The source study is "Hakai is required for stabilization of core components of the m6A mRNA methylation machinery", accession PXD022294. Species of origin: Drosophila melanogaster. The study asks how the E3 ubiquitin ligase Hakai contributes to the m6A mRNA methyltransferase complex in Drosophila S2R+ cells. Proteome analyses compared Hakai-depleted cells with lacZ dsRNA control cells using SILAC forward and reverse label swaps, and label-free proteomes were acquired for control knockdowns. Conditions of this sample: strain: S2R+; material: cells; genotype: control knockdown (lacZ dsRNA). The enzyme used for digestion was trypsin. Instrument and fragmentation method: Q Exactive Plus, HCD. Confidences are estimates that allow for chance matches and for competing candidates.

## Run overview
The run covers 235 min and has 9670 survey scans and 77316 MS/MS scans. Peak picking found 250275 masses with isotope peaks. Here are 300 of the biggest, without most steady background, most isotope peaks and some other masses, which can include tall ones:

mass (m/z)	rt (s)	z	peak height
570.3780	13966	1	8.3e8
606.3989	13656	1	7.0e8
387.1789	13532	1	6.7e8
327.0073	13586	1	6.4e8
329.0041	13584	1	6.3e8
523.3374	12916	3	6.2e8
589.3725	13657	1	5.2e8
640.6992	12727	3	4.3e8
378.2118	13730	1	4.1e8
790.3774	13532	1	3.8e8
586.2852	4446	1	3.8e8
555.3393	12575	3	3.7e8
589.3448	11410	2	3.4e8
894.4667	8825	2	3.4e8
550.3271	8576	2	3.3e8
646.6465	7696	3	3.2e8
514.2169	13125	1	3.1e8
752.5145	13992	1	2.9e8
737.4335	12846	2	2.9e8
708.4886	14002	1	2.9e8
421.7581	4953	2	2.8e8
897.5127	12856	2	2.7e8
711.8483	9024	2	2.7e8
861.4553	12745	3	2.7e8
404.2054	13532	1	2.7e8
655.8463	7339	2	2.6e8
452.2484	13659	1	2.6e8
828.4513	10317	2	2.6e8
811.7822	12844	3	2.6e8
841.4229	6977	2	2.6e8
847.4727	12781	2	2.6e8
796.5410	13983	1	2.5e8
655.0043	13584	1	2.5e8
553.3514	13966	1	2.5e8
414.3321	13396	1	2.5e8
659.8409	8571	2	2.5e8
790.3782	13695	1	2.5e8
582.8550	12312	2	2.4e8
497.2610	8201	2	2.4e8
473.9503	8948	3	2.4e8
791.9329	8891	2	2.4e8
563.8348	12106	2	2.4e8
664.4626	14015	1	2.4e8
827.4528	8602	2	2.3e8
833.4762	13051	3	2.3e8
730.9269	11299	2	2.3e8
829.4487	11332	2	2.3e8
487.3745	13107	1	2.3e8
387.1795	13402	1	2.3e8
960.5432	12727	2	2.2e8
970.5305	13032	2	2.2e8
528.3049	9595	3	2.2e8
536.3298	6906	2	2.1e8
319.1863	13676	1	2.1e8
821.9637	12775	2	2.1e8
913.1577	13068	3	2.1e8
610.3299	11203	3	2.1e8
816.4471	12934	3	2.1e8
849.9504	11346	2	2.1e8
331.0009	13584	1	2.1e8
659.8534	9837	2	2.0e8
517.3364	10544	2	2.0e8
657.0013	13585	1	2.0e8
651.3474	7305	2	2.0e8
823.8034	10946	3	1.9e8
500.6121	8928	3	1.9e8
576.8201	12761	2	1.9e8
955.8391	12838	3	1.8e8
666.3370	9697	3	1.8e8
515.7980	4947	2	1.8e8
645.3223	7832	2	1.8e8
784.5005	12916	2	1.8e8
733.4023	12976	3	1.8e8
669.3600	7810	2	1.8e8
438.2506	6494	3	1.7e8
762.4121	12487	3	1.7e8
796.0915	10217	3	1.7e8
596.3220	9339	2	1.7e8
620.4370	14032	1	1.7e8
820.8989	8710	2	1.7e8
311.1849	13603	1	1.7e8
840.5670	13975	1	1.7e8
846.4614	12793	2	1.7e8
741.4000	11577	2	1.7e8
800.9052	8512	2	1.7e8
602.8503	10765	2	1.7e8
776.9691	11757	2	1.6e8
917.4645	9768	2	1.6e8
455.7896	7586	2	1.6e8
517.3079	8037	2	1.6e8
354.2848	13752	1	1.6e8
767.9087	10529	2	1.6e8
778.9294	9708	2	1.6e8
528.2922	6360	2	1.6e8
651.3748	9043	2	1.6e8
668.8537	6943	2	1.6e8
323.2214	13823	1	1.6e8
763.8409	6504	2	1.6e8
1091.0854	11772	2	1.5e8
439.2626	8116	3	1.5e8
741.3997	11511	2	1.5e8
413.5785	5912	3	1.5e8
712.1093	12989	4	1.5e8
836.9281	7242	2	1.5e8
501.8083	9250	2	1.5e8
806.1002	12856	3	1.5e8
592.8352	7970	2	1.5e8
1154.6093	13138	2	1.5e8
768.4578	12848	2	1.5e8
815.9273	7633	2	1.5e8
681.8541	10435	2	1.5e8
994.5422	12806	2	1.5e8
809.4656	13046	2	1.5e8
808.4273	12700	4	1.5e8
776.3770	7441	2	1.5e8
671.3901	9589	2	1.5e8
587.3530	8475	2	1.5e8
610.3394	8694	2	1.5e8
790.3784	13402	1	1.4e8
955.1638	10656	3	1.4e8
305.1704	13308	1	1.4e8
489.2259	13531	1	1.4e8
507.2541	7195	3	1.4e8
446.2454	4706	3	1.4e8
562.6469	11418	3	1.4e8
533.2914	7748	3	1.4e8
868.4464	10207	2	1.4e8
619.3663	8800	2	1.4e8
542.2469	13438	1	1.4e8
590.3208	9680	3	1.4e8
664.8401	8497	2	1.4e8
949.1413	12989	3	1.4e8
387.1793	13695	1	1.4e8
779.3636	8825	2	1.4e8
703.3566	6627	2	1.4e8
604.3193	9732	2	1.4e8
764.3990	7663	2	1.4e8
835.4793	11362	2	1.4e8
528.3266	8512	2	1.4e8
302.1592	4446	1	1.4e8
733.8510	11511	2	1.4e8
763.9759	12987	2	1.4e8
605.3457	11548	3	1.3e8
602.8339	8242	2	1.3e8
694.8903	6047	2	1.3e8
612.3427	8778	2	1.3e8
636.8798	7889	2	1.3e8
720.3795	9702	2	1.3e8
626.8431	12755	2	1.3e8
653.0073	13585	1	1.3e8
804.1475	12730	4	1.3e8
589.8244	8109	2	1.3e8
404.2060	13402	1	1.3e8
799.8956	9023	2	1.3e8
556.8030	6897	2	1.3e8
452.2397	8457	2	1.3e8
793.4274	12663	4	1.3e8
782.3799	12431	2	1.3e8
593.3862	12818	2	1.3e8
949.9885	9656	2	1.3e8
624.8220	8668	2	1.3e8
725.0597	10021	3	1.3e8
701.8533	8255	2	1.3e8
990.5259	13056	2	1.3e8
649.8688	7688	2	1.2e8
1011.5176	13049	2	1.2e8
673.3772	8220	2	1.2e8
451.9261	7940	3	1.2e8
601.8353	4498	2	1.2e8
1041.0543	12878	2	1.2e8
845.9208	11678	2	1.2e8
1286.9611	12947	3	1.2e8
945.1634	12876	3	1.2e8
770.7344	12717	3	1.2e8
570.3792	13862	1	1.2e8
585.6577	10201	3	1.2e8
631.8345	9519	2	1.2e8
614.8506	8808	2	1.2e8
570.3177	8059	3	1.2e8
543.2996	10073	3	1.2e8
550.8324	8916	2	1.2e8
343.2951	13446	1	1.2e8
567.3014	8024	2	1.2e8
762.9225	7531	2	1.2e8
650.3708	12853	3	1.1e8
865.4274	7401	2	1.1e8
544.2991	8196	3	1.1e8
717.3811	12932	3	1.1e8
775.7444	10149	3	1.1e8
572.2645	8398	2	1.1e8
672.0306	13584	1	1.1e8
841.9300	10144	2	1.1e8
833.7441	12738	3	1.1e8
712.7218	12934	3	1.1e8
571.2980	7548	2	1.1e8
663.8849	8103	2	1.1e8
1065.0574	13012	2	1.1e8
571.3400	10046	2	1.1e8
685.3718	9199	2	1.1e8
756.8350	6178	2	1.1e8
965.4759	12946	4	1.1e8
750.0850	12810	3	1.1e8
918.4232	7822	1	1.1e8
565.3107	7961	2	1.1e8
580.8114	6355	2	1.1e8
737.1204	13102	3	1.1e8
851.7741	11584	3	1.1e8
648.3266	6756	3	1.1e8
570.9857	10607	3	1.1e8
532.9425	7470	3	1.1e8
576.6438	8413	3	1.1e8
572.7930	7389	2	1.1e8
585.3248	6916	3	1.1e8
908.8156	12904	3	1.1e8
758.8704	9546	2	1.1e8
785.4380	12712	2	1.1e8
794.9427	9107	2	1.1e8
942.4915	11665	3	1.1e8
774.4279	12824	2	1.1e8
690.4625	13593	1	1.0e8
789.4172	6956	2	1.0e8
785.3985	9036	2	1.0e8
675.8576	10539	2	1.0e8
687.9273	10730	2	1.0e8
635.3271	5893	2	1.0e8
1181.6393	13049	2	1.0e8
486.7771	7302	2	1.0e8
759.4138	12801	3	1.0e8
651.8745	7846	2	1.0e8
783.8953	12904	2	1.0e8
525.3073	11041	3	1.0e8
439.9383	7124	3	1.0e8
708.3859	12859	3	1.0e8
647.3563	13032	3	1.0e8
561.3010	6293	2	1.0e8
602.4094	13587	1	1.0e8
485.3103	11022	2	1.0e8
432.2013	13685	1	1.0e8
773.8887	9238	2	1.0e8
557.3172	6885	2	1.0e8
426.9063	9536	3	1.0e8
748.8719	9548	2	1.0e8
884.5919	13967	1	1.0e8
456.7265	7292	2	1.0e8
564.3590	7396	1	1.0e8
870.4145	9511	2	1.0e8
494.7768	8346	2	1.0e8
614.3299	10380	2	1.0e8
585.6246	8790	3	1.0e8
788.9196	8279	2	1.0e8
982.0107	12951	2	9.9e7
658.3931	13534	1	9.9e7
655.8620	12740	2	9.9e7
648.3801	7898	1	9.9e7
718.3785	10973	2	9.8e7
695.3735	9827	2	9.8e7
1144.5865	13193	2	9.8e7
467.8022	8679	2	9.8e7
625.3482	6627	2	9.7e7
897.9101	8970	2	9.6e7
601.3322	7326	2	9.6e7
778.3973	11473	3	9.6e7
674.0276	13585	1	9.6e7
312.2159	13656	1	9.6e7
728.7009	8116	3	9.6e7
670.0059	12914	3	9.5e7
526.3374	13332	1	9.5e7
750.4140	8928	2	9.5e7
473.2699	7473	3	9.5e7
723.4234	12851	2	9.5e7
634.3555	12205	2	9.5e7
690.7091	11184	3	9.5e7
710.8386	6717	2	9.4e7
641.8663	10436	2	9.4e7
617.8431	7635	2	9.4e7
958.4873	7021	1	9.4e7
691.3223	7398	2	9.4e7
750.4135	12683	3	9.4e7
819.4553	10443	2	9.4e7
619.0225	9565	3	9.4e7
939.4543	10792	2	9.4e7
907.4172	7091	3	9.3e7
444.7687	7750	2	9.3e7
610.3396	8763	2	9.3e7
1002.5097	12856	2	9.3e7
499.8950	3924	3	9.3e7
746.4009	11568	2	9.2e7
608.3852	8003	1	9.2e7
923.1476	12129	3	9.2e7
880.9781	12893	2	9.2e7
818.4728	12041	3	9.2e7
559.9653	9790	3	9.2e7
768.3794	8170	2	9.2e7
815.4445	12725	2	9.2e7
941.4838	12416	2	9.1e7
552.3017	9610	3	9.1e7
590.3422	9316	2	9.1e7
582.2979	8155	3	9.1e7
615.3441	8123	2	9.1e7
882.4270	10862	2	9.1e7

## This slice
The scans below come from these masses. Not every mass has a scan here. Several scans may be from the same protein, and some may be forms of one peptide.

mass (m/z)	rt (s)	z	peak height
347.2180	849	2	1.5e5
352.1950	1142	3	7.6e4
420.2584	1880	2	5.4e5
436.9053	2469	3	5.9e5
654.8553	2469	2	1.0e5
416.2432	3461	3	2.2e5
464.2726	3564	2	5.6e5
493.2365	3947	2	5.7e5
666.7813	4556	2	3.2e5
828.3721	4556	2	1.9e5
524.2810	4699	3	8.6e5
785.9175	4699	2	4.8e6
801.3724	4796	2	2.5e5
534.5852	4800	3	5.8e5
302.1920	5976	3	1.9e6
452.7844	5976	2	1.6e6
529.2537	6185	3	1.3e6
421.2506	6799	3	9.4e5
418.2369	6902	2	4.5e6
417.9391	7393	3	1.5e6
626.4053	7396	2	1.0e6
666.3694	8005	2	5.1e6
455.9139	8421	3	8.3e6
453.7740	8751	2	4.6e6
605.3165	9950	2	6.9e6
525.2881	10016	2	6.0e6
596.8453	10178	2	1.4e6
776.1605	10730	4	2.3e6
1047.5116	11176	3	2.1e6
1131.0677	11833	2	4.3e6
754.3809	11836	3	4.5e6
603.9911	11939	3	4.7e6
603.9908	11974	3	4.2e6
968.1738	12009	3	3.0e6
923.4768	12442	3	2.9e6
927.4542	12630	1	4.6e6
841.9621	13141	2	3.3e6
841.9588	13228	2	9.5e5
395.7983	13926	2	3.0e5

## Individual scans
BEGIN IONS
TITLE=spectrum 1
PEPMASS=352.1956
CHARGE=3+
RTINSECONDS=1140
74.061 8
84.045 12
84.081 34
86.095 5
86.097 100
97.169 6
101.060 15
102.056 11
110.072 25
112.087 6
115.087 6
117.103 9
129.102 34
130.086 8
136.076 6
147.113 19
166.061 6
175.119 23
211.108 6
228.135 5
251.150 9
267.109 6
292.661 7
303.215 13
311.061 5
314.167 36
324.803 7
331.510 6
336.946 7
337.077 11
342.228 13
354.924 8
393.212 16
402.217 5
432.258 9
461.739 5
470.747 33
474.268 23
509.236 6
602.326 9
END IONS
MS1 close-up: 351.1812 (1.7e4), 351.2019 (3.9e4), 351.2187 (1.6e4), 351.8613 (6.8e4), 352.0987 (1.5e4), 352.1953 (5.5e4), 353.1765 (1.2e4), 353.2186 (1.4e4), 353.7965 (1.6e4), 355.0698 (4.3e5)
Top hit: unidentified

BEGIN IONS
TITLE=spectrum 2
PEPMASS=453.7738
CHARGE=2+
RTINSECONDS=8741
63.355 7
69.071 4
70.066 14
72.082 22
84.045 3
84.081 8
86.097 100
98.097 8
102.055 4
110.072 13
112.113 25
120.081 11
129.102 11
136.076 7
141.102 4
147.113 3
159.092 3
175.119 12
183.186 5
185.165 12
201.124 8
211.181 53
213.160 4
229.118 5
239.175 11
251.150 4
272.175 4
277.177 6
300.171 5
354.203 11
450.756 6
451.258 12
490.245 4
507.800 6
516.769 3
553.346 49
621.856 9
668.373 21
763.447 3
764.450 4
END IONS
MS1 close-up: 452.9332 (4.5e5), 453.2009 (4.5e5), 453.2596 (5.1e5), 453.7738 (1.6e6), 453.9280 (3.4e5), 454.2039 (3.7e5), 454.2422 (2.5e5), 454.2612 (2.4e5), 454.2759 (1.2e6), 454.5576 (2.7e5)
Top hit: not identified

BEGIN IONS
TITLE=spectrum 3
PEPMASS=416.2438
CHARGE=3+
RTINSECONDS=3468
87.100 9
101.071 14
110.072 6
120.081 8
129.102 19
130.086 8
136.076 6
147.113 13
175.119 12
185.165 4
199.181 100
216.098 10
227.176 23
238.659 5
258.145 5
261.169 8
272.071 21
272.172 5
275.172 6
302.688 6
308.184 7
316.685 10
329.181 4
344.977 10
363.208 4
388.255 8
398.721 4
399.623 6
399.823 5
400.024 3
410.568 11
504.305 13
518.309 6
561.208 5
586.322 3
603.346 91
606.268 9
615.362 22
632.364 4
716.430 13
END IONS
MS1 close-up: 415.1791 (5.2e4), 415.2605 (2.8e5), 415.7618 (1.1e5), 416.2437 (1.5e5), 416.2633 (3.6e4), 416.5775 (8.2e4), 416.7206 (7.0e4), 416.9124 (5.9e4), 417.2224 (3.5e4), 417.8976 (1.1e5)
Top hit: IRPHQPFVPR
Confidence: 99%
Source protein: Dizzy isoform BI (dzy, B8Q6A6)
Labelled peaks: 101.07 -> Imm-Q; 110.07 -> Imm-H; 120.08 -> Imm-F; 175.12 -> y1; 272.17 -> y2; 308.18 -> y5++; 316.69 -> b5++; 410.57 -> p-NH3+++; 504.31 -> b4; 518.31 -> y4; 615.36 -> y5; 632.36 -> b5

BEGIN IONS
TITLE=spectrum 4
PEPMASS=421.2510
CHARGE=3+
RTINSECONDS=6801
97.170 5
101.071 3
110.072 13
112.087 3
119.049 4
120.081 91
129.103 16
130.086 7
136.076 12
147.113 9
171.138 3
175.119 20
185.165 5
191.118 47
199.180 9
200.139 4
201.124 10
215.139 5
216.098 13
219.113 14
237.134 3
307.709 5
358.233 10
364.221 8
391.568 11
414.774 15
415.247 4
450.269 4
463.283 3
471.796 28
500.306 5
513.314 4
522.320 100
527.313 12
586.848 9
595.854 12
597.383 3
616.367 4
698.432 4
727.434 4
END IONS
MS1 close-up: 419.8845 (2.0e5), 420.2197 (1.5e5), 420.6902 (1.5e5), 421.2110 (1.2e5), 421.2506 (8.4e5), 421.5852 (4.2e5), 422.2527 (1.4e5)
Top hit: AFTNITLAVRR
Confidence: 99%
Source protein: Dizzy isoform BI (dzy, B8Q6A6)
Labelled peaks: 112.09 -> Imm-R-NH3; 120.08 -> Imm-F; 175.12 -> y1; 191.12 -> a2; 215.14 -> int IT; 216.10 -> int TN; 219.11 -> b2; 307.71 -> y5++; 358.23 -> y6++; 414.77 -> y7++; 415.25 -> p-H2O+++; 463.28 -> y8-NH3++; 471.80 -> y8++; 513.31 -> y9-H2O++; 522.32 -> y9++; 586.85 -> y10-H2O++; 595.85 -> y10++; 597.38 -> y5-NH3; 698.43 -> y6-NH3

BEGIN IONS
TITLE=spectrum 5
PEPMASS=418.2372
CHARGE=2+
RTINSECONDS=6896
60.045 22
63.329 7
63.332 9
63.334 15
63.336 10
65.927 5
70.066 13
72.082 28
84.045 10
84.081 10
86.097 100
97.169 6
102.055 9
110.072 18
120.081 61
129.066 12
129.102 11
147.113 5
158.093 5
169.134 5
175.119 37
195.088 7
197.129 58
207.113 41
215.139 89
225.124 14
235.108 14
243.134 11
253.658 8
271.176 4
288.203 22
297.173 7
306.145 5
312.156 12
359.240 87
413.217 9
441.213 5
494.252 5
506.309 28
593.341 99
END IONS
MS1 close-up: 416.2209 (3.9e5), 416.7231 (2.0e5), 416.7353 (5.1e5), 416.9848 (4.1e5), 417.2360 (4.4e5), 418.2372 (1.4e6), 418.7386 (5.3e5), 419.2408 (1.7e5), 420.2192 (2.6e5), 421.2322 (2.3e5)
Top hit: EISFAIR
Confidence: 95%
Source protein: Dynamin (shi, P27619)
Labelled peaks: 60.05 -> Imm-S; 84.05 -> Imm-E-H2O; 86.10 -> Imm-L/I; 102.06 -> a1; 120.08 -> Imm-F; 158.09 -> y1-NH3; 175.12 -> y1; 207.11 -> int SF-CO; 215.14 -> a2; 225.12 -> b2-H2O; 235.11 -> int SF; 243.13 -> b2; 253.66 -> y4++; 271.18 -> y2-NH3; 288.20 -> y2; 297.17 -> y5++; 306.15 -> int SFA; 312.16 -> b3-H2O; 359.24 -> y3; 506.31 -> y4; 593.34 -> y5

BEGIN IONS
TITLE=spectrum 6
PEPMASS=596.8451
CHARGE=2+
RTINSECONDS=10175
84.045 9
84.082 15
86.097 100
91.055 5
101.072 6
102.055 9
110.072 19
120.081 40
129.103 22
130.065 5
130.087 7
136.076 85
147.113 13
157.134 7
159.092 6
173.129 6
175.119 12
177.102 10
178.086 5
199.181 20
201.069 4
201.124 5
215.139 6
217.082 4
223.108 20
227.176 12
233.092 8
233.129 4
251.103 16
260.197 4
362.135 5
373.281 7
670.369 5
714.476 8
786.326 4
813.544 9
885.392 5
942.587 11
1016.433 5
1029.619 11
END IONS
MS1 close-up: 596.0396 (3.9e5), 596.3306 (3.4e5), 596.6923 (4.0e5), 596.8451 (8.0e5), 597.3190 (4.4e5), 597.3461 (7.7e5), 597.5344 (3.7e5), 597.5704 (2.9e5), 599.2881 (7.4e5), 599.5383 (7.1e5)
Top hit: YSEVDIILLK
Confidence: 99%
Source protein: Transportin-1 (Tnpo, Q86PD5)
Labelled peaks: 84.05 -> Imm-E-H2O; 84.08 -> Imm-K-NH3; 86.10 -> Imm-L/I; 102.06 -> Imm-E; 129.10 -> y1-H2O; 130.09 -> y1-NH3; 136.08 -> Imm-Y; 147.11 -> y1; 199.18 -> int II-CO; 217.08 -> int SE; 223.11 -> a2; 227.18 -> int II; 233.09 -> b2-H2O; 251.10 -> b2; 260.20 -> y2; 362.14 -> b3-H2O; 373.28 -> y3; 714.48 -> y6; 813.54 -> y7; 942.59 -> y8; 1029.62 -> y9

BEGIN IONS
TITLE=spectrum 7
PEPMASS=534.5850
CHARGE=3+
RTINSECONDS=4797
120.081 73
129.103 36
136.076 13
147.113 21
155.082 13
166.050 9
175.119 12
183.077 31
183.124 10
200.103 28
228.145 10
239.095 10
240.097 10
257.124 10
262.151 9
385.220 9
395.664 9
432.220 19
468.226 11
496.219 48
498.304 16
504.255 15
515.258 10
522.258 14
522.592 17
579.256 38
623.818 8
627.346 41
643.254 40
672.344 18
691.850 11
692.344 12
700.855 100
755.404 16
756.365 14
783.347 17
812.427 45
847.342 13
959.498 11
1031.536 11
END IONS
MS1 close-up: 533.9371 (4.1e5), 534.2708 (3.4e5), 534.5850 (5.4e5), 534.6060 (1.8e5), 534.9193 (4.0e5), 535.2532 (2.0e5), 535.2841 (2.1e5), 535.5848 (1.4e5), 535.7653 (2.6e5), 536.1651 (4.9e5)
Top hit: LRDIEQGFM[Oxidation]SM[Oxidation]SR
Confidence: 99%
Source protein: Dynamin (shi, P27619)
Labelled peaks: 120.08 -> Imm-F; 175.12 -> y1; 240.10 -> y4-NH3++; 262.15 -> y2; 385.22 -> b3; 395.66 -> y6++; 432.22 -> y4-CH4SO; 496.22 -> y4; 498.30 -> b4; 579.26 -> y5-CH4SO; 627.35 -> b5; 643.25 -> y5; 755.40 -> b6; 783.35 -> y7-CH4SO; 812.43 -> b7; 847.34 -> y7; 959.50 -> b8

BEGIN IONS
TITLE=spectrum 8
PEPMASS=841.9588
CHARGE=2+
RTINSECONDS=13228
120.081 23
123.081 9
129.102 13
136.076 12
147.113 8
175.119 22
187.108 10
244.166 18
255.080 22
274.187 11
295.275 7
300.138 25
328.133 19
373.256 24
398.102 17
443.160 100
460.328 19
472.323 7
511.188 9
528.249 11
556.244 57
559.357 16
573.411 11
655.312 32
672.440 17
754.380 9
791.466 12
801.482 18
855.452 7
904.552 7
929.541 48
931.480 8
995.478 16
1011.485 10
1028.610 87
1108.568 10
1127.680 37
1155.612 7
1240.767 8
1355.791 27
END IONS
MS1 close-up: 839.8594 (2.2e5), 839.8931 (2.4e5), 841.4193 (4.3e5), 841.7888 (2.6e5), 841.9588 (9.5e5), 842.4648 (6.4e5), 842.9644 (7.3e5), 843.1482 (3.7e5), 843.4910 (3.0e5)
Top hit: C[Nethylmaleimide]VDLVVQELSVVVR
Confidence: 99%
Source protein: Dynamin (shi, P27619)
Labelled peaks: 175.12 -> y1; 187.11 -> int SV; 274.19 -> y2; 300.14 -> a2; 328.13 -> b2; 373.26 -> y3; 443.16 -> b3; 472.32 -> y4; 528.25 -> a4; 556.24 -> b4; 559.36 -> y5; 655.31 -> b5; 672.44 -> y6; 754.38 -> b6; 801.48 -> y7; 929.54 -> y8; 1011.49 -> b8; 1028.61 -> y9; 1127.68 -> y10; 1240.77 -> y11; 1355.79 -> y12

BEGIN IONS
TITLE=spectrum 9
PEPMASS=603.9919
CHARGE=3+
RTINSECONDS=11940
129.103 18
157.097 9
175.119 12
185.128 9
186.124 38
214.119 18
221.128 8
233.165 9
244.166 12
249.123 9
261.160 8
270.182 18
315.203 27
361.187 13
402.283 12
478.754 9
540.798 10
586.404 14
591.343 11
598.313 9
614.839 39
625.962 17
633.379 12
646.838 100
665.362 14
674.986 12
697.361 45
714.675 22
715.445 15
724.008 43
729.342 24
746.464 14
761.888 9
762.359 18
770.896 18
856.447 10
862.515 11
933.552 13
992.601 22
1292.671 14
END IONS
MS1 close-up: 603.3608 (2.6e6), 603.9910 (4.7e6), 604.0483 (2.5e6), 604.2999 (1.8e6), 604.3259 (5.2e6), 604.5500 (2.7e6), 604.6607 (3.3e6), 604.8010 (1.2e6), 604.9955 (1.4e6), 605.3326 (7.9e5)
Top hit: VGLFTPDM[Oxidation]AFEAIVKR
Confidence: 99%
Source protein: Dynamin (shi, P27619)
Labelled peaks: 129.10 -> a2; 157.10 -> b2; 175.12 -> y1; 185.13 -> int AI; 221.13 -> int FT-CO; 233.17 -> int LF-CO; 249.12 -> int FT; 261.16 -> int LF; 270.18 -> b3; 402.28 -> y3; 540.80 -> y9++; 586.40 -> y5; 598.31 -> y10++; 614.84 -> y11-CH4SO++; 646.84 -> y11++; 665.36 -> y12-CH4SO++; 697.36 -> y12++; 715.45 -> y6; 761.89 -> y13-H2O++; 770.90 -> y13++; 862.52 -> y7; 933.55 -> y8; 1292.67 -> y11

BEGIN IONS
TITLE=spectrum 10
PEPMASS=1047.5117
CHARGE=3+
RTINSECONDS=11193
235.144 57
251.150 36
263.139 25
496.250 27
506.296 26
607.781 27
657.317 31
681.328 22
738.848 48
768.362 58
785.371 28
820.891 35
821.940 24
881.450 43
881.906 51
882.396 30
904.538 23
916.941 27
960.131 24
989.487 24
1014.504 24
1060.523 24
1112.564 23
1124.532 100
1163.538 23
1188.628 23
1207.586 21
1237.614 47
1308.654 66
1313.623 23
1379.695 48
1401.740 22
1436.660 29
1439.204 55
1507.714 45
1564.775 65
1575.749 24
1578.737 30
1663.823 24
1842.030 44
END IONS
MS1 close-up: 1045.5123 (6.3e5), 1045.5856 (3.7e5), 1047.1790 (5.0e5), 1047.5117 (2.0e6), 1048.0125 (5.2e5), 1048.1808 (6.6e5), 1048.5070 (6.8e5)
Top hit: YVPESM[Oxidation]RGQVNQAVGQAAINELSNAFSSR selected as M+1
Confidence: 90%
Source protein: Dynamin (shi, P27619)
Labelled peaks: 235.14 -> a2; 263.14 -> b2; 496.25 -> y4; 681.33 -> y6; 738.85 -> b13++; 768.36 -> y7; 881.45 -> y8; 1124.53 -> y10; 1163.54 -> b10; 1237.61 -> y11; 1308.65 -> y12; 1313.62 -> b25-H2O++; 1379.70 -> y13; 1439.20 -> y27++; 1564.78 -> y15; 1575.75 -> b14; 1663.82 -> y16

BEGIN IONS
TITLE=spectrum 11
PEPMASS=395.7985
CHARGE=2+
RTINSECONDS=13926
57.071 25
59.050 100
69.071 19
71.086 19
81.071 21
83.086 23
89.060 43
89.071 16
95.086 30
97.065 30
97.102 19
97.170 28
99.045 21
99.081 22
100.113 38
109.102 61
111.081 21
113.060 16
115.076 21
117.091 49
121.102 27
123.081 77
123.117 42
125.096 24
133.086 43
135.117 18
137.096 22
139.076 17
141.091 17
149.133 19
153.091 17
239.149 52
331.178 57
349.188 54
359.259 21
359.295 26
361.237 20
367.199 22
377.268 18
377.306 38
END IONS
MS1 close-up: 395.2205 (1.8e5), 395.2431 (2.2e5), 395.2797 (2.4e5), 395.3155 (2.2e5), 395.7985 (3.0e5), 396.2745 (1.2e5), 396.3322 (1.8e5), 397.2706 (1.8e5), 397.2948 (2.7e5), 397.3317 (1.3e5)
Top hit: unidentified

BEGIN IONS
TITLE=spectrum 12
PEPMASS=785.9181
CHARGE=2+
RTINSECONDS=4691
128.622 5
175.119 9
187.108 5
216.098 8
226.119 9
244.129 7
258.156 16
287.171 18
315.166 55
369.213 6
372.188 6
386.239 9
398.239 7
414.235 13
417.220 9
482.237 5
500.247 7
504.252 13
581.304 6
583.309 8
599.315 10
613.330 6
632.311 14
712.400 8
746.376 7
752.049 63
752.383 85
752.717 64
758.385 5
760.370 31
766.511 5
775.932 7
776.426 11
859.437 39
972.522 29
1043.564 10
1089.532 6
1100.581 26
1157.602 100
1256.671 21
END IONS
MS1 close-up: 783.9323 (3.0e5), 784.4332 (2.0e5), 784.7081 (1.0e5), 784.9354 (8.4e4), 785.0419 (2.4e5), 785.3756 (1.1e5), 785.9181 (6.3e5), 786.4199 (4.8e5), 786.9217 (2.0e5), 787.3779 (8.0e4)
Top hit: VSGAVGGAIVQQSGANR
Confidence: 99%
Source protein: Dynamin (shi, P27619)
Labelled peaks: 175.12 -> y1; 187.11 -> b2; 216.10 -> int QS; 226.12 -> b3-H2O; 244.13 -> b3; 287.17 -> a4; 315.17 -> b4; 386.24 -> a5; 414.24 -> b5; 417.22 -> y4; 504.25 -> y5; 581.30 -> b8-H2O; 599.32 -> b8; 632.31 -> y6; 712.40 -> b9; 760.37 -> y7; 859.44 -> y8; 972.52 -> y9; 1043.56 -> y10; 1100.58 -> y11; 1157.60 -> y12; 1256.67 -> y13

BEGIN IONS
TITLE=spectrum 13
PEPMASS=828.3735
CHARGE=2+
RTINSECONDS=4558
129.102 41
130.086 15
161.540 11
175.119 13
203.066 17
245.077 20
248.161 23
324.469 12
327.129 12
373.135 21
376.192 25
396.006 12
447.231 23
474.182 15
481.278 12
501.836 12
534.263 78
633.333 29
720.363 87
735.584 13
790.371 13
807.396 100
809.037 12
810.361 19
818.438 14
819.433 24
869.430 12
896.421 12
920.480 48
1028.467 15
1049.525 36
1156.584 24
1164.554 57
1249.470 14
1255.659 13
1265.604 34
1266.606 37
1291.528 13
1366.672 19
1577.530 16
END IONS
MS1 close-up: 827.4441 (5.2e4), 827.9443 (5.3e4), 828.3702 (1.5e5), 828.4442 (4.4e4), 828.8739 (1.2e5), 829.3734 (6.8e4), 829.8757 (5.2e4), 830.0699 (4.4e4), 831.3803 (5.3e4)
Top hit: SDSTTDELSSVSASNR
Confidence: 99%
Source protein: Dizzy isoform BI (dzy, B8Q6A6)
Labelled peaks: 175.12 -> y1; 203.07 -> b2; 245.08 -> int DE; 373.14 -> b4-H2O; 376.19 -> y3; 447.23 -> y4; 474.18 -> b5-H2O; 534.26 -> y5; 633.33 -> y6; 720.36 -> y7; 790.37 -> y8-NH3; 807.40 -> y8; 920.48 -> y9; 1049.53 -> y10; 1164.55 -> y11; 1265.60 -> y12; 1266.61 -> y12 M+1

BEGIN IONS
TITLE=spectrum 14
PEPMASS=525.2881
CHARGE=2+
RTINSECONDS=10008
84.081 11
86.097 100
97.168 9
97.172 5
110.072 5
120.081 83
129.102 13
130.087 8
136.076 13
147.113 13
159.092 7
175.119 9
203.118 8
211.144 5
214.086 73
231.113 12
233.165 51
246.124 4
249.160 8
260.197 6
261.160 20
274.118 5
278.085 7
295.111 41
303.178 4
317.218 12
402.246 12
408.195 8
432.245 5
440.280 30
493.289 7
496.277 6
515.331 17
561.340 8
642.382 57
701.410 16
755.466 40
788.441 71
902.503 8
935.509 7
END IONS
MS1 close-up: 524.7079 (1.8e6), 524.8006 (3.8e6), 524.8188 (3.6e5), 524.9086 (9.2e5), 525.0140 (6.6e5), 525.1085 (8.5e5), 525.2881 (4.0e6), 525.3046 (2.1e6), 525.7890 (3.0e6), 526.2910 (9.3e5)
Top hit: FM[Oxidation]LPLDGLK
Confidence: 99%
Source protein: Dynamin (shi, P27619)
Labelled peaks: 84.08 -> Imm-K-NH3; 86.10 -> Imm-L/I; 120.08 -> Imm-F; 129.10 -> y1-H2O; 130.09 -> y1-NH3; 147.11 -> y1; 211.14 -> int LP; 231.11 -> b2-CH4SO; 260.20 -> y2; 295.11 -> b2; 317.22 -> y3; 408.20 -> b3; 432.25 -> y4; 493.29 -> p-CH4SO++; 496.28 -> int PLDGL; 642.38 -> y6; 755.47 -> y7; 902.50 -> y8
Likely co-fragmented peptide: LFSWLVQR, 2+, precursor 524.80. Ions: 175.12 -> y1; 261.16 -> b2; 303.18 -> y2; 402.25 -> y3; 515.33 -> y4; 701.41 -> y5; 788.44 -> y6; 935.51 -> y7

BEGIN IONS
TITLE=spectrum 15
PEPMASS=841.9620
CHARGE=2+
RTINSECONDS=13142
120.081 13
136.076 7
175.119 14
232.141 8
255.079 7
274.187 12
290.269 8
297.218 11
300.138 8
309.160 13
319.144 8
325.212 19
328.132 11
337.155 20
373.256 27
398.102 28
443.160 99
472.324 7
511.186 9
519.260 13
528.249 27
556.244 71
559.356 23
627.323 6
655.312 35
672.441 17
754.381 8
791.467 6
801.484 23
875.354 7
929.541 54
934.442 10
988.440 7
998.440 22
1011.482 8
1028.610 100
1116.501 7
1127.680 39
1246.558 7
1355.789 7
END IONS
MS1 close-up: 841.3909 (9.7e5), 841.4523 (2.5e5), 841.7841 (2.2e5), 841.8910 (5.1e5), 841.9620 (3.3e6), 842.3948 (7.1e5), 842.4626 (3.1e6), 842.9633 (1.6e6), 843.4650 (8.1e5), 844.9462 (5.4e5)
Same precursor as scan 8. Recurring here: that scan's y4, y5, y6, y7, y8, y9, y10 and y12.
Top hit: C[Nethylmaleimide]VDLVVQELSVVVR
Confidence: 99%
Source protein: Dynamin (shi, P27619)
Labelled peaks: 175.12 -> y1; 274.19 -> y2; 300.14 -> a2; 328.13 -> b2; 373.26 -> y3; 443.16 -> b3; 472.32 -> y4; 528.25 -> a4; 556.24 -> b4; 559.36 -> y5; 655.31 -> b5; 672.44 -> y6; 754.38 -> b6; 801.48 -> y7; 929.54 -> y8; 1011.48 -> b8; 1028.61 -> y9; 1127.68 -> y10; 1355.79 -> y12

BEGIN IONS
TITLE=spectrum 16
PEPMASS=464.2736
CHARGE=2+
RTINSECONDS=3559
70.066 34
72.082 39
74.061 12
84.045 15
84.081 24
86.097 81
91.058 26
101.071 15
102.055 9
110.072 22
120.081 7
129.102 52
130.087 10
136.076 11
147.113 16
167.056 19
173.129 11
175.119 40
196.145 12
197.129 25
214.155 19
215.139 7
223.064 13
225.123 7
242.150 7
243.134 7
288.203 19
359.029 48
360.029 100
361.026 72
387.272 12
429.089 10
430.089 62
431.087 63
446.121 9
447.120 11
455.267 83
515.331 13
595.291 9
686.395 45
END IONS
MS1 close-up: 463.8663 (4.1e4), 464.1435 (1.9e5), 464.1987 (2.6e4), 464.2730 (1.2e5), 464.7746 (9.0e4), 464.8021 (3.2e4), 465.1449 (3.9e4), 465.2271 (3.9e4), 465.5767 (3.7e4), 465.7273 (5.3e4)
Top hit: QLGNQVIR
Confidence: 99%
Source protein: Dynamin (shi, P27619)
Labelled peaks: 72.08 -> Imm-V; 84.05 -> Imm-Q-NH3; 86.10 -> Imm-L/I; 101.07 -> a1; 175.12 -> y1; 214.16 -> a2; 225.12 -> b2-NH3; 242.15 -> b2; 288.20 -> y2; 387.27 -> y3; 455.27 -> p-H2O++; 515.33 -> y4; 686.40 -> y6

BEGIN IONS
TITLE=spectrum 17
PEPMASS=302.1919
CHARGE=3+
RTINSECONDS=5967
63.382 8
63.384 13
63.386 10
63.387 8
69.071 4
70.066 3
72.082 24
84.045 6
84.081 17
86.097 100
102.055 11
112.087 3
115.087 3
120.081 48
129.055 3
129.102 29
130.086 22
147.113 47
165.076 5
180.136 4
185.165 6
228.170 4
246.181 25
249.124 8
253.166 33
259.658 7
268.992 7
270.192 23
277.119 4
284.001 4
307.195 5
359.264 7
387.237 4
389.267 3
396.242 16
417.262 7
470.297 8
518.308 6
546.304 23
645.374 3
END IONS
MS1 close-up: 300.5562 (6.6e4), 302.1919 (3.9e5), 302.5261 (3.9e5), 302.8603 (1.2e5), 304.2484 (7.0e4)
Top hit: LRFEIVK
Confidence: 99%
Source protein: Dynamin (shi, P27619)
Labelled peaks: 72.08 -> Imm-V; 84.05 -> Imm-E-H2O; 84.08 -> Imm-K-NH3; 86.10 -> Imm-L/I; 102.06 -> Imm-E; 112.09 -> Imm-R-NH3; 120.08 -> Imm-F; 129.10 -> y1-H2O; 130.09 -> y1-NH3; 147.11 -> y1; 180.14 -> y3++; 228.17 -> y2-H2O; 246.18 -> y2; 249.12 -> int FE-CO; 253.17 -> b2-NH3; 270.19 -> b2; 277.12 -> int FE; 359.26 -> y3; 387.24 -> y6-H2O++; 389.27 -> a3; 396.24 -> y6++; 417.26 -> b3; 470.30 -> y4-H2O; 518.31 -> a4; 546.30 -> b4

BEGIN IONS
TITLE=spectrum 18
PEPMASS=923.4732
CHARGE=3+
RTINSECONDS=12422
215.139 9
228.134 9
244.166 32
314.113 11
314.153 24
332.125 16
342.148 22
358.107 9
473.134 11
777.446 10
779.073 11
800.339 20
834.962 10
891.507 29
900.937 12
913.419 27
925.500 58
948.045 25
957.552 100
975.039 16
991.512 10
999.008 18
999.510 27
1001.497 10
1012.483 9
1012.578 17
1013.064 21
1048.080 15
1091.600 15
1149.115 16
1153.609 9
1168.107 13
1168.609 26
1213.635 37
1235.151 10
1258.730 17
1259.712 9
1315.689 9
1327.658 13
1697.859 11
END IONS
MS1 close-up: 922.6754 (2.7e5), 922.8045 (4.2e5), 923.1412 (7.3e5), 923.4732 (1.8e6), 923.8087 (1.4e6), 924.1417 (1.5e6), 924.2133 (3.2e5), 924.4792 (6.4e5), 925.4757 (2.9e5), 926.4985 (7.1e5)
Top hit: IC[Nethylmaleimide]EDSAEILDSAALNRPLNIM[Oxidation]IPK selected as M+1
Confidence: 90%
Source protein: Transportin-1 (Tnpo, Q86PD5)
Labelled peaks: 244.17 -> y2; 314.15 -> a2; 342.15 -> b2; 473.13 -> int C[Nethylmaleimide]ED; 777.45 -> y14++; 834.96 -> y15++; 891.51 -> y16++; 948.05 -> y17++; 1048.08 -> y19++; 1091.60 -> y20++; 1149.12 -> y21++; 1213.64 -> y22++; 1327.66 -> y23++

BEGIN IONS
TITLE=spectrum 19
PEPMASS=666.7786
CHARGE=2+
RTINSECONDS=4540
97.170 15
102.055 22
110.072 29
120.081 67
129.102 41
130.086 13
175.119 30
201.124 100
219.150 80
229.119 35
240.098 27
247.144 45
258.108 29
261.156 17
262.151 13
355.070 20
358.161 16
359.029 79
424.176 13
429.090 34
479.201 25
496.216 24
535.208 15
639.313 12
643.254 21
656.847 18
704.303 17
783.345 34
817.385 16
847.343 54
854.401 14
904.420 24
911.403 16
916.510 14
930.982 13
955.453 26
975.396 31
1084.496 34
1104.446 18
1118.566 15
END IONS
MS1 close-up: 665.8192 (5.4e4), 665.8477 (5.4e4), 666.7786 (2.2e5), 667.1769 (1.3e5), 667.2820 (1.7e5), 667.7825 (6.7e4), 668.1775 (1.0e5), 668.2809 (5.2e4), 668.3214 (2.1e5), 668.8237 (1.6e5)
Relative to scan 7, this peptide measures about 269.19 Da lighter. The peaks in common include that scan's y1, y2, y4, y5 and y7. Shifted by that mass: scan 7's b4 to 229.12 (b2 here), b5 to 358.16 (b3 here).
Top hit: DIEQGFM[Oxidation]SM[Oxidation]SR
Confidence: 99%
Source protein: Dynamin (shi, P27619)
Labelled peaks: 102.06 -> Imm-E; 120.08 -> Imm-F; 175.12 -> y1; 201.12 -> a2; 229.12 -> b2; 262.15 -> y2; 358.16 -> b3; 424.18 -> y7++; 496.22 -> y4; 643.25 -> y5; 783.35 -> y7-CH4SO; 847.34 -> y7; 911.40 -> y8-CH4SO; 975.40 -> y8; 1104.45 -> y9

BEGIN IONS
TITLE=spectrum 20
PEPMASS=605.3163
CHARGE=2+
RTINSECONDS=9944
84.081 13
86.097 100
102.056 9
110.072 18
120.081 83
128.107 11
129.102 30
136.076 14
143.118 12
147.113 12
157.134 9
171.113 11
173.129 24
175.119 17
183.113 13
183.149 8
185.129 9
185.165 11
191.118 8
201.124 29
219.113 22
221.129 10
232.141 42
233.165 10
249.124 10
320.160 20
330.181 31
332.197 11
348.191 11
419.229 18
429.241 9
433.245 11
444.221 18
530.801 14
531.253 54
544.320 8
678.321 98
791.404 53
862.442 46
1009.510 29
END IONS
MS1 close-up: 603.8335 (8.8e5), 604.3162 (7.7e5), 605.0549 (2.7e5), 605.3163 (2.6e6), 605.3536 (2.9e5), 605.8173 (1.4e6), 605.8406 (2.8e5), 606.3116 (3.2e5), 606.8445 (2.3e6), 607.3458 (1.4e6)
Top hit: VTFALFSPDGR
Confidence: 99%
Source protein: Dynamin (shi, P27619)
Labelled peaks: 86.10 -> Imm-L/I; 120.08 -> Imm-F; 157.13 -> int AL-CO; 173.13 -> a2; 175.12 -> y1; 183.11 -> b2-H2O; 185.13 -> int AL; 191.12 -> int FA-CO; 201.12 -> b2; 219.11 -> int FA; 221.13 -> int TF-CO; 232.14 -> y2; 249.12 -> int TF; 320.16 -> int TFA; 330.18 -> b3-H2O; 332.20 -> int FAL; 348.19 -> b3; 419.23 -> b4; 433.25 -> int TFAL; 444.22 -> y4; 531.25 -> y5; 678.32 -> y6; 791.40 -> y7; 862.44 -> y8; 1009.51 -> y9

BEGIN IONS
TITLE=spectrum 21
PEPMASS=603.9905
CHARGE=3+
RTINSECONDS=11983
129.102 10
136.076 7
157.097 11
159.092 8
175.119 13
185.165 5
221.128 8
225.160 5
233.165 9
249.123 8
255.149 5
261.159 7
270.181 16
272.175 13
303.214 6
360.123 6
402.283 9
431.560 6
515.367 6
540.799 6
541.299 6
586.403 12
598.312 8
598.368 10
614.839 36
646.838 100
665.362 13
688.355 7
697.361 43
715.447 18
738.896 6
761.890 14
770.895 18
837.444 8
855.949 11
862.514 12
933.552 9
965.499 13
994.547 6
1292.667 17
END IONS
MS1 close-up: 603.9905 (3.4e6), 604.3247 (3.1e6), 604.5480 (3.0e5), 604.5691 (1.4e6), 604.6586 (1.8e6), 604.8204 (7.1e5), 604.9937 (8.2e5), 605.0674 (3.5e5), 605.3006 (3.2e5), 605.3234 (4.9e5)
Same precursor as scan 9. Recurring here: scan 9's y7, y8, y9++, y10++, y11, y11++, y12++ and y13++.
Top hit: VGLFTPDM[Oxidation]AFEAIVKR
Confidence: 99%
Source protein: Dynamin (shi, P27619)
Labelled peaks: 129.10 -> a2; 157.10 -> b2; 175.12 -> y1; 221.13 -> int FT-CO; 233.17 -> int LF-CO; 249.12 -> int FT; 261.16 -> int LF; 270.18 -> b3; 303.21 -> y2; 360.12 -> int PDM[Oxidation]; 402.28 -> y3; 515.37 -> y4; 540.80 -> y9++; 541.30 -> y9++ M+1; 586.40 -> y5; 598.31 -> y10++; 614.84 -> y11-CH4SO++; 646.84 -> y11++; 665.36 -> y12-CH4SO++; 688.36 -> y12-H2O++; 697.36 -> y12++; 715.45 -> y6; 738.90 -> y13-CH4SO++; 761.89 -> y13-H2O++; 770.90 -> y13++; 855.95 -> y15++; 862.51 -> y7; 933.55 -> y8; 1292.67 -> y11

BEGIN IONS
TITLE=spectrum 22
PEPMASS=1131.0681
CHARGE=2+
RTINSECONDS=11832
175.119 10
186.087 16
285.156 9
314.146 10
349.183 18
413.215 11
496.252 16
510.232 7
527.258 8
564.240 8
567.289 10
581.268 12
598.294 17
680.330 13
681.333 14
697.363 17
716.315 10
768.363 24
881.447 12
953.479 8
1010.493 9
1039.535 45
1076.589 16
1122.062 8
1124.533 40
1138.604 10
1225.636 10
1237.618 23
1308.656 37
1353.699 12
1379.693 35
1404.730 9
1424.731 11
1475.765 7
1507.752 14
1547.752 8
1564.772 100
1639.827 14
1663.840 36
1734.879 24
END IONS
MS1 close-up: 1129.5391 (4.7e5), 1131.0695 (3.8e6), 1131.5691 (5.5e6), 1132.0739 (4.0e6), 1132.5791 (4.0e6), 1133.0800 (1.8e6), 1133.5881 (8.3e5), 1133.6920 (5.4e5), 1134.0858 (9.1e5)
Top hit: GQVNQAVGQAAINELSNAFSSR
Confidence: 99%
Source protein: Dynamin (shi, P27619)
Labelled peaks: 175.12 -> y1; 186.09 -> b2; 285.16 -> b3; 314.15 -> int NQA; 349.18 -> y3; 413.22 -> int VNQA; 496.25 -> y4; 510.23 -> b5-NH3; 527.26 -> b5; 567.29 -> y5; 581.27 -> b6-NH3; 598.29 -> b6; 681.33 -> y6; 697.36 -> b7; 768.36 -> y7; 881.45 -> y8; 953.48 -> b10; 1010.49 -> y9; 1122.06 -> p-H2O++; 1124.53 -> y10; 1237.62 -> y11; 1308.66 -> y12; 1379.69 -> y13; 1475.77 -> b15-H2O; 1507.75 -> y14; 1547.75 -> y15-NH3; 1564.77 -> y15; 1663.84 -> y16; 1734.88 -> y17

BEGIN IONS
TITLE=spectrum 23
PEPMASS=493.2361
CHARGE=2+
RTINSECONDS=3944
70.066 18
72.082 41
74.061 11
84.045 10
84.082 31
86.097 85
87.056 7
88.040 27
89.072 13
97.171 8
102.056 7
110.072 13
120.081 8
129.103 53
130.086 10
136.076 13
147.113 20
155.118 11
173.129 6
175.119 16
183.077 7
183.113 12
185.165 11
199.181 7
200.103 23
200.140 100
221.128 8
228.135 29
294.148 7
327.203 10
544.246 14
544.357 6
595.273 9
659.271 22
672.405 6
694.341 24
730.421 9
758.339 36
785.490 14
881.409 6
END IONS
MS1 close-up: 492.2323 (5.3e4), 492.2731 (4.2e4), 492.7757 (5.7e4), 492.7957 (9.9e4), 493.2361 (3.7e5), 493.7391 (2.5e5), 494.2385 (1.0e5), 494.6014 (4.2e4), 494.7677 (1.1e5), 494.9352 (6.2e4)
Top hit: NLVDSYM[Oxidation]K
Confidence: 99%
Source protein: Dynamin (shi, P27619)
Labelled peaks: 72.08 -> Imm-V; 84.08 -> Imm-K-NH3; 86.10 -> Imm-L/I; 87.06 -> a1; 88.04 -> Imm-D; 129.10 -> y1-H2O; 130.09 -> y1-NH3; 136.08 -> Imm-Y; 147.11 -> y1; 200.14 -> a2; 228.14 -> b2; 294.15 -> y2; 327.20 -> b3; 544.25 -> y4; 595.27 -> y5-CH4SO; 659.27 -> y5; 694.34 -> y6-CH4SO; 758.34 -> y6

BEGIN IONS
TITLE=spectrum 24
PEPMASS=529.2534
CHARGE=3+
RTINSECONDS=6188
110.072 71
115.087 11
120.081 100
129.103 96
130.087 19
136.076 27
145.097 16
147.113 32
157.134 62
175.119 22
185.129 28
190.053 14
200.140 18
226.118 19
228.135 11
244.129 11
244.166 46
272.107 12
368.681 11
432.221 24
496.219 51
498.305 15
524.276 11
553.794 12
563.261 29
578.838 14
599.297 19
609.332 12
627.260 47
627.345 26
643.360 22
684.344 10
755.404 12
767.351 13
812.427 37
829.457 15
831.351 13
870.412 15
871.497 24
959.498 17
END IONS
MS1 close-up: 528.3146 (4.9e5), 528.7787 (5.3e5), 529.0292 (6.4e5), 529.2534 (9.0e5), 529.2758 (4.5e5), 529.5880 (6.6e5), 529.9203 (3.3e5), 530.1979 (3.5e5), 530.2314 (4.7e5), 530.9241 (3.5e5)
Compared with scan 7, this peptide measures about 15.99 Da lighter. Shared peaks include scan 7's b4, b5, b6, b7, b8, y1 and y4. Moved by the same mass: that scan's y5 to 627.26, y7 to 831.35.
Top hit: LRDIEQGFMSM[Oxidation]SR
Confidence: 98%
Source protein: Dynamin (shi, P27619)
Labelled peaks: 120.08 -> Imm-F; 175.12 -> y1; 432.22 -> y4-CH4SO; 496.22 -> y4; 498.31 -> b4; 563.26 -> y5-CH4SO; 609.33 -> b5-H2O; 627.26 -> y5; 627.35 -> b5; 755.40 -> b6; 767.35 -> y7-CH4SO; 812.43 -> b7; 831.35 -> y7; 959.50 -> b8

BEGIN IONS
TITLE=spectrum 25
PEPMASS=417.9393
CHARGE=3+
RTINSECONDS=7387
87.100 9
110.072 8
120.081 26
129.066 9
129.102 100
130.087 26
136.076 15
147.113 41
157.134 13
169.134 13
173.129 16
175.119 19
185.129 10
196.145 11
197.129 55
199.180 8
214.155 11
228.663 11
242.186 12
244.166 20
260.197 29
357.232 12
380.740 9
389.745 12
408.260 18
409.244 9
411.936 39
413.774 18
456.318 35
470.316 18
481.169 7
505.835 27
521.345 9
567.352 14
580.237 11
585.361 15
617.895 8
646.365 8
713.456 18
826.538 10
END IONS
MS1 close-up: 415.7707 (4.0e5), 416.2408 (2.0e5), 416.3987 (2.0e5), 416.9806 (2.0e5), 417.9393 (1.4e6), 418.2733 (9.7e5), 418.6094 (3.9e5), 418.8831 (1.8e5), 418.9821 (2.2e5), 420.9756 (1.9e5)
Top hit: QIALLKEPVIK
Confidence: 99%
Source protein: Dynamin (shi, P27619)
Labelled peaks: 129.10 -> y1-H2O; 130.09 -> y1-NH3; 147.11 -> y1; 157.13 -> int IA-CO; 169.13 -> int PV-CO; 185.13 -> int IA; 197.13 -> int PV; 214.16 -> a2; 228.66 -> y4++; 242.19 -> y2-H2O; 260.20 -> y2; 357.23 -> y6++; 389.75 -> b7-H2O++; 408.26 -> b4-H2O; 409.24 -> b4-NH3; 411.94 -> p-H2O+++; 413.77 -> y7++; 456.32 -> y4; 470.32 -> y8++; 505.84 -> y9++; 521.35 -> b5-H2O; 567.35 -> y5-H2O; 585.36 -> y5; 713.46 -> y6; 826.54 -> y7

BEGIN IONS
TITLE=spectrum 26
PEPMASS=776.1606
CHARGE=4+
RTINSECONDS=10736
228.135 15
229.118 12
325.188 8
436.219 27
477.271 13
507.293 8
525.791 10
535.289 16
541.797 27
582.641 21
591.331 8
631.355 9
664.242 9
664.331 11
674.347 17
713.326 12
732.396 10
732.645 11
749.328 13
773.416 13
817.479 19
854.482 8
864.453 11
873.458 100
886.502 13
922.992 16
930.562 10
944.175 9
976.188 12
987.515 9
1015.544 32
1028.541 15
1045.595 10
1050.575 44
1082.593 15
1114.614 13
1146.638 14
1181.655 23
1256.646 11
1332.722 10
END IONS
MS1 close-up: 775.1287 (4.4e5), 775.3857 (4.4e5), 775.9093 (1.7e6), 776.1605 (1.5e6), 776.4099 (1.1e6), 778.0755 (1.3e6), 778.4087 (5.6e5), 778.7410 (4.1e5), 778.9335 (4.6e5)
Top hit: not identified

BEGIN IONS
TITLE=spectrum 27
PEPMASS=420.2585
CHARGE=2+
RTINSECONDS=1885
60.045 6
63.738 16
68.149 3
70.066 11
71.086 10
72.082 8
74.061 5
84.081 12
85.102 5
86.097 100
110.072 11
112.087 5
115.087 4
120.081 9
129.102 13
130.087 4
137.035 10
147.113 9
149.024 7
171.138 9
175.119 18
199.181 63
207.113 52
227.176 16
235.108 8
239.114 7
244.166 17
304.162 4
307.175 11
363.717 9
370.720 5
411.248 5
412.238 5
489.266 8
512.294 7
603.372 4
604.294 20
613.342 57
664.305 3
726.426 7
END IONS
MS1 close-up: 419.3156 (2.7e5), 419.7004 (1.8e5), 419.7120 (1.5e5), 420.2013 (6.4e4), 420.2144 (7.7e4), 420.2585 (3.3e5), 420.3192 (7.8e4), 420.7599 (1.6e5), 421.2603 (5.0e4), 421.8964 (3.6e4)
Top hit: IITTHVR
Confidence: 98%
Source protein: Dynamin (shi, P27619)
Labelled peaks: 72.08 -> Imm-V; 74.06 -> Imm-T; 86.10 -> Imm-L/I; 110.07 -> Imm-H; 112.09 -> Imm-R-NH3; 175.12 -> y1; 199.18 -> a2; 227.18 -> b2; 239.11 -> int TH; 307.18 -> y5++; 363.72 -> y6++; 411.25 -> y3; 512.29 -> y4; 613.34 -> y5; 726.43 -> y6

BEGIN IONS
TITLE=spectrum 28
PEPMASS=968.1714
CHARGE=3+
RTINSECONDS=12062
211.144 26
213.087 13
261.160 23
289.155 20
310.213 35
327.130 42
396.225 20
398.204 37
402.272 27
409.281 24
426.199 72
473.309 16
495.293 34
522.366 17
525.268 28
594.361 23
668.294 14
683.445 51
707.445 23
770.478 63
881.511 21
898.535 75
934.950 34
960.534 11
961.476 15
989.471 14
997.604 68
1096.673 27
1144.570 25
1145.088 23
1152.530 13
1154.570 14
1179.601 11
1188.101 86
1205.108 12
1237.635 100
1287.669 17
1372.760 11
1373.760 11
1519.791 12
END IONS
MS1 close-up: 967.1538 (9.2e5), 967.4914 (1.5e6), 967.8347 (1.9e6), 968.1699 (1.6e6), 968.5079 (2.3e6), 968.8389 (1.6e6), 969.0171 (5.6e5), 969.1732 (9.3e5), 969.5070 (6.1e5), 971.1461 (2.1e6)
Top hit: no peptide assigned

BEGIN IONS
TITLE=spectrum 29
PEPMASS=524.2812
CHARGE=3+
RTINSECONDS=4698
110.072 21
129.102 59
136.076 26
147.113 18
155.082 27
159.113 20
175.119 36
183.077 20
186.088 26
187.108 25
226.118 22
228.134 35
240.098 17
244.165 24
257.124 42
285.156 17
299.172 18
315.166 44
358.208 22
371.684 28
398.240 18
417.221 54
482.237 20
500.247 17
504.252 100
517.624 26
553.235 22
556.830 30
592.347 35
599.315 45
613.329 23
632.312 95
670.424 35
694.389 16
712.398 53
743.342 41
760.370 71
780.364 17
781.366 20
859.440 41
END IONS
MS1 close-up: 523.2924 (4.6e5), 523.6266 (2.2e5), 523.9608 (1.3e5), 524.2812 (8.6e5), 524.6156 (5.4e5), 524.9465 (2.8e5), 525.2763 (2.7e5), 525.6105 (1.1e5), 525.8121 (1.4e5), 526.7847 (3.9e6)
The same neutral mass as scan 12, in a different charge state and at about the same time. Shared peaks include that scan's b8, b9, y1, y4, y5, y6, y7 and y8.
Top hit: VSGAVGGAIVQQSGANR
Confidence: 99%
Source protein: Dynamin (shi, P27619)
Labelled peaks: 159.11 -> a2; 175.12 -> y1; 186.09 -> int AN; 187.11 -> b2; 226.12 -> b3-H2O; 228.13 -> int VQ; 257.12 -> int QQ; 285.16 -> int GAVG; 299.17 -> int GGAI; 315.17 -> b4; 371.68 -> y7-H2O++; 417.22 -> y4; 504.25 -> y5; 599.32 -> b8; 632.31 -> y6; 694.39 -> b9-H2O; 712.40 -> b9; 743.34 -> y7-NH3; 760.37 -> y7; 859.44 -> y8

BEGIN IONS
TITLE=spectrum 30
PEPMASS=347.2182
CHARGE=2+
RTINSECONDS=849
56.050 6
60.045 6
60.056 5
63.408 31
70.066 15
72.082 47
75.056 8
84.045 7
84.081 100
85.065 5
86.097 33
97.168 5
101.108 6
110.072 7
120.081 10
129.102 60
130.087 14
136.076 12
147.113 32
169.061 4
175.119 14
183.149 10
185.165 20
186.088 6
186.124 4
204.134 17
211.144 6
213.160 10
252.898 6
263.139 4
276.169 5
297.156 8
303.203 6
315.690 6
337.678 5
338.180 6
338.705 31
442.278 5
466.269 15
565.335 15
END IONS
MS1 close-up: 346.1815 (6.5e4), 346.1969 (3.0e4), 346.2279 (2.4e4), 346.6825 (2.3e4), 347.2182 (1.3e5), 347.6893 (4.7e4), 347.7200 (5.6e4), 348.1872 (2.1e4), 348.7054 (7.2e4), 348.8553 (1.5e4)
Top hit: unassigned

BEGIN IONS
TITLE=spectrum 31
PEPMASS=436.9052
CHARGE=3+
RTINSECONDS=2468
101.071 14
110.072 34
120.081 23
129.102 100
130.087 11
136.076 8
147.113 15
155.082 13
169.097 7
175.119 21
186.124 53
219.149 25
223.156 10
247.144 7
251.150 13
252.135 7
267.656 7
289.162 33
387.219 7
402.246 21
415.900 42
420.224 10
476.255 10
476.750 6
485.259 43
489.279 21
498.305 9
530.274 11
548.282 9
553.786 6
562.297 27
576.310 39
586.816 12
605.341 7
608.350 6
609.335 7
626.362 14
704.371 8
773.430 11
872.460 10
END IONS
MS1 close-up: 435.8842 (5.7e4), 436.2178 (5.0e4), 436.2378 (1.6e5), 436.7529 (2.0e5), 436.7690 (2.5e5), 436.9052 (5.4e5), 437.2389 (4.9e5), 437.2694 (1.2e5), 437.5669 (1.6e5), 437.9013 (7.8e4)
Top hit: GKPGPPAQSSLGGR
Confidence: 99%
Source protein: Dynamin (shi, P27619)
Labelled peaks: 101.07 -> Imm-Q; 155.08 -> int PG; 169.10 -> b2-NH3; 175.12 -> y1; 186.12 -> b2; 252.14 -> int PGP; 267.66 -> b6++; 289.16 -> y3; 402.25 -> y4; 420.22 -> b5-NH3; 476.26 -> y10-H2O++; 476.75 -> y10-NH3++; 485.26 -> y10++; 489.28 -> y5; 548.28 -> int PGPPAQ; 553.79 -> y12-NH3++; 562.30 -> y12++; 576.31 -> y6; 605.34 -> b7; 704.37 -> y7; 872.46 -> y9

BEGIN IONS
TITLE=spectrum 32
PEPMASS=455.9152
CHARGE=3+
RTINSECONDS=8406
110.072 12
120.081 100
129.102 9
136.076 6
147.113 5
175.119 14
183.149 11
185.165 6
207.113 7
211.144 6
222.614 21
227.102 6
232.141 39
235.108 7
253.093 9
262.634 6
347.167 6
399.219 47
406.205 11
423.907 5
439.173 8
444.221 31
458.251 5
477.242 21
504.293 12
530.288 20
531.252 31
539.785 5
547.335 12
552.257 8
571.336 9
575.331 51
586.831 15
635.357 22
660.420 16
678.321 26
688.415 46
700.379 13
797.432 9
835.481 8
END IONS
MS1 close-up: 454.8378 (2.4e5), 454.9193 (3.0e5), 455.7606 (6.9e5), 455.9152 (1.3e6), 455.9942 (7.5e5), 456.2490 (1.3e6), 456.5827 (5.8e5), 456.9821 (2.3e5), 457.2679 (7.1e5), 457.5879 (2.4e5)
Relative to scan 20, the neutral mass is about 156.11 Da heavier. Shared peaks include that scan's y1, y2, y4, y5 and y6. Shifted by that mass: that scan's b3 to 504.29 (b4 here), b4 to 575.33 (b5 here).
Top hit: RVTFALFSPDGR
Confidence: 99%
Source protein: Dynamin (shi, P27619)
Labelled peaks: 120.08 -> b2-NH3++; 175.12 -> y1; 207.11 -> int FS-CO; 222.61 -> y4++; 232.14 -> y2; 235.11 -> int FS; 347.17 -> y3; 444.22 -> y4; 504.29 -> b4; 531.25 -> y5; 547.34 -> a5; 575.33 -> b5; 660.42 -> a6; 678.32 -> y6; 688.42 -> b6; 835.48 -> b7

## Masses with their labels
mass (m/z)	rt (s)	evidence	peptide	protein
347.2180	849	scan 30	not assigned	-
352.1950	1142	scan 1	not assigned	-
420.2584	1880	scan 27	IITTHVR	shi
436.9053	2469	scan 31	GKPGPPAQSSLGGR	shi
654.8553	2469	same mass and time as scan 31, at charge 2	GKPGPPAQSSLGGR	shi
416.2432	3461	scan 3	IRPHQPFVPR	dzy
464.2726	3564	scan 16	QLGNQVIR	shi
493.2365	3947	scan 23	NLVDSYM[Oxidation]K	shi
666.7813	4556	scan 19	DIEQGFM[Oxidation]SM[Oxidation]SR	shi
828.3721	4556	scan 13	SDSTTDELSSVSASNR	dzy
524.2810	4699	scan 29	VSGAVGGAIVQQSGANR	shi
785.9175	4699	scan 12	VSGAVGGAIVQQSGANR	shi
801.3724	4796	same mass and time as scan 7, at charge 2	LRDIEQGFM[Oxidation]SM[Oxidation]SR	shi
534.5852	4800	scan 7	LRDIEQGFM[Oxidation]SM[Oxidation]SR	shi
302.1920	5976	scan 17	LRFEIVK	shi
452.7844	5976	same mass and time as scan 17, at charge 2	LRFEIVK	shi
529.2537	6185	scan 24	LRDIEQGFMSM[Oxidation]SR	shi
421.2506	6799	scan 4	AFTNITLAVRR	dzy
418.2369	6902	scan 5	EISFAIR	shi
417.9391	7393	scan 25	QIALLKEPVIK	shi
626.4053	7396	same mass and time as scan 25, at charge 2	QIALLKEPVIK	shi
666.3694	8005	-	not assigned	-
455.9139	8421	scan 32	RVTFALFSPDGR	shi
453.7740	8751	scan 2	not assigned	-
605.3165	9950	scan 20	VTFALFSPDGR	shi
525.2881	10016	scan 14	FM[Oxidation]LPLDGLK	shi
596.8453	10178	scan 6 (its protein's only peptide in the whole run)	YSEVDIILLK	Tnpo (rests on one peptide)
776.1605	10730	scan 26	not assigned	-
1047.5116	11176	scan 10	YVPESM[Oxidation]RGQVNQAVGQAAINELSNAFSSR selected as M+1	shi
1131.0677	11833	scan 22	GQVNQAVGQAAINELSNAFSSR	shi
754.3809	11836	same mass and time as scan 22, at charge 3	GQVNQAVGQAAINELSNAFSSR	shi
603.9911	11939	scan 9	VGLFTPDM[Oxidation]AFEAIVKR	shi
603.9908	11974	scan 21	VGLFTPDM[Oxidation]AFEAIVKR	shi
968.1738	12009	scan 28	not assigned	-
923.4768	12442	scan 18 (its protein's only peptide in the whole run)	IC[Nethylmaleimide]EDSAEILDSAALNRPLNIM[Oxidation]IPK selected as M+1	Tnpo (rests on one peptide)
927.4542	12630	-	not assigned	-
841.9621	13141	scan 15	C[Nethylmaleimide]VDLVVQELSVVVR	shi
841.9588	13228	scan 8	C[Nethylmaleimide]VDLVVQELSVVVR	shi
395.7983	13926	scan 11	not assigned	-

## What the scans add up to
- Scans 3, 4 and 13: 3 peptides of Dizzy isoform BI (dzy, B8Q6A6). These scans cover residues 128-138, 547-562 and 1283-1292 of its 1582 residues.
- Scans 5, 7, 8, 9, 10, 12, 14, 15, 16, 17, 19, 20, 21, 22, 23, 24, 25, 27, 29, 31 and 32: 17 peptides of Dynamin (shi, P27619). These scans cover residues 366-372, 383-389, 396-436, 455-461, 509-516, 557-590, 655-662, 773-786 and 830-875 of its 877 residues.
- Scans 6 and 18: 2 peptides of Transportin-1 (Tnpo, Q86PD5). These scans cover residues 153-176 and 308-317 of its 893 residues.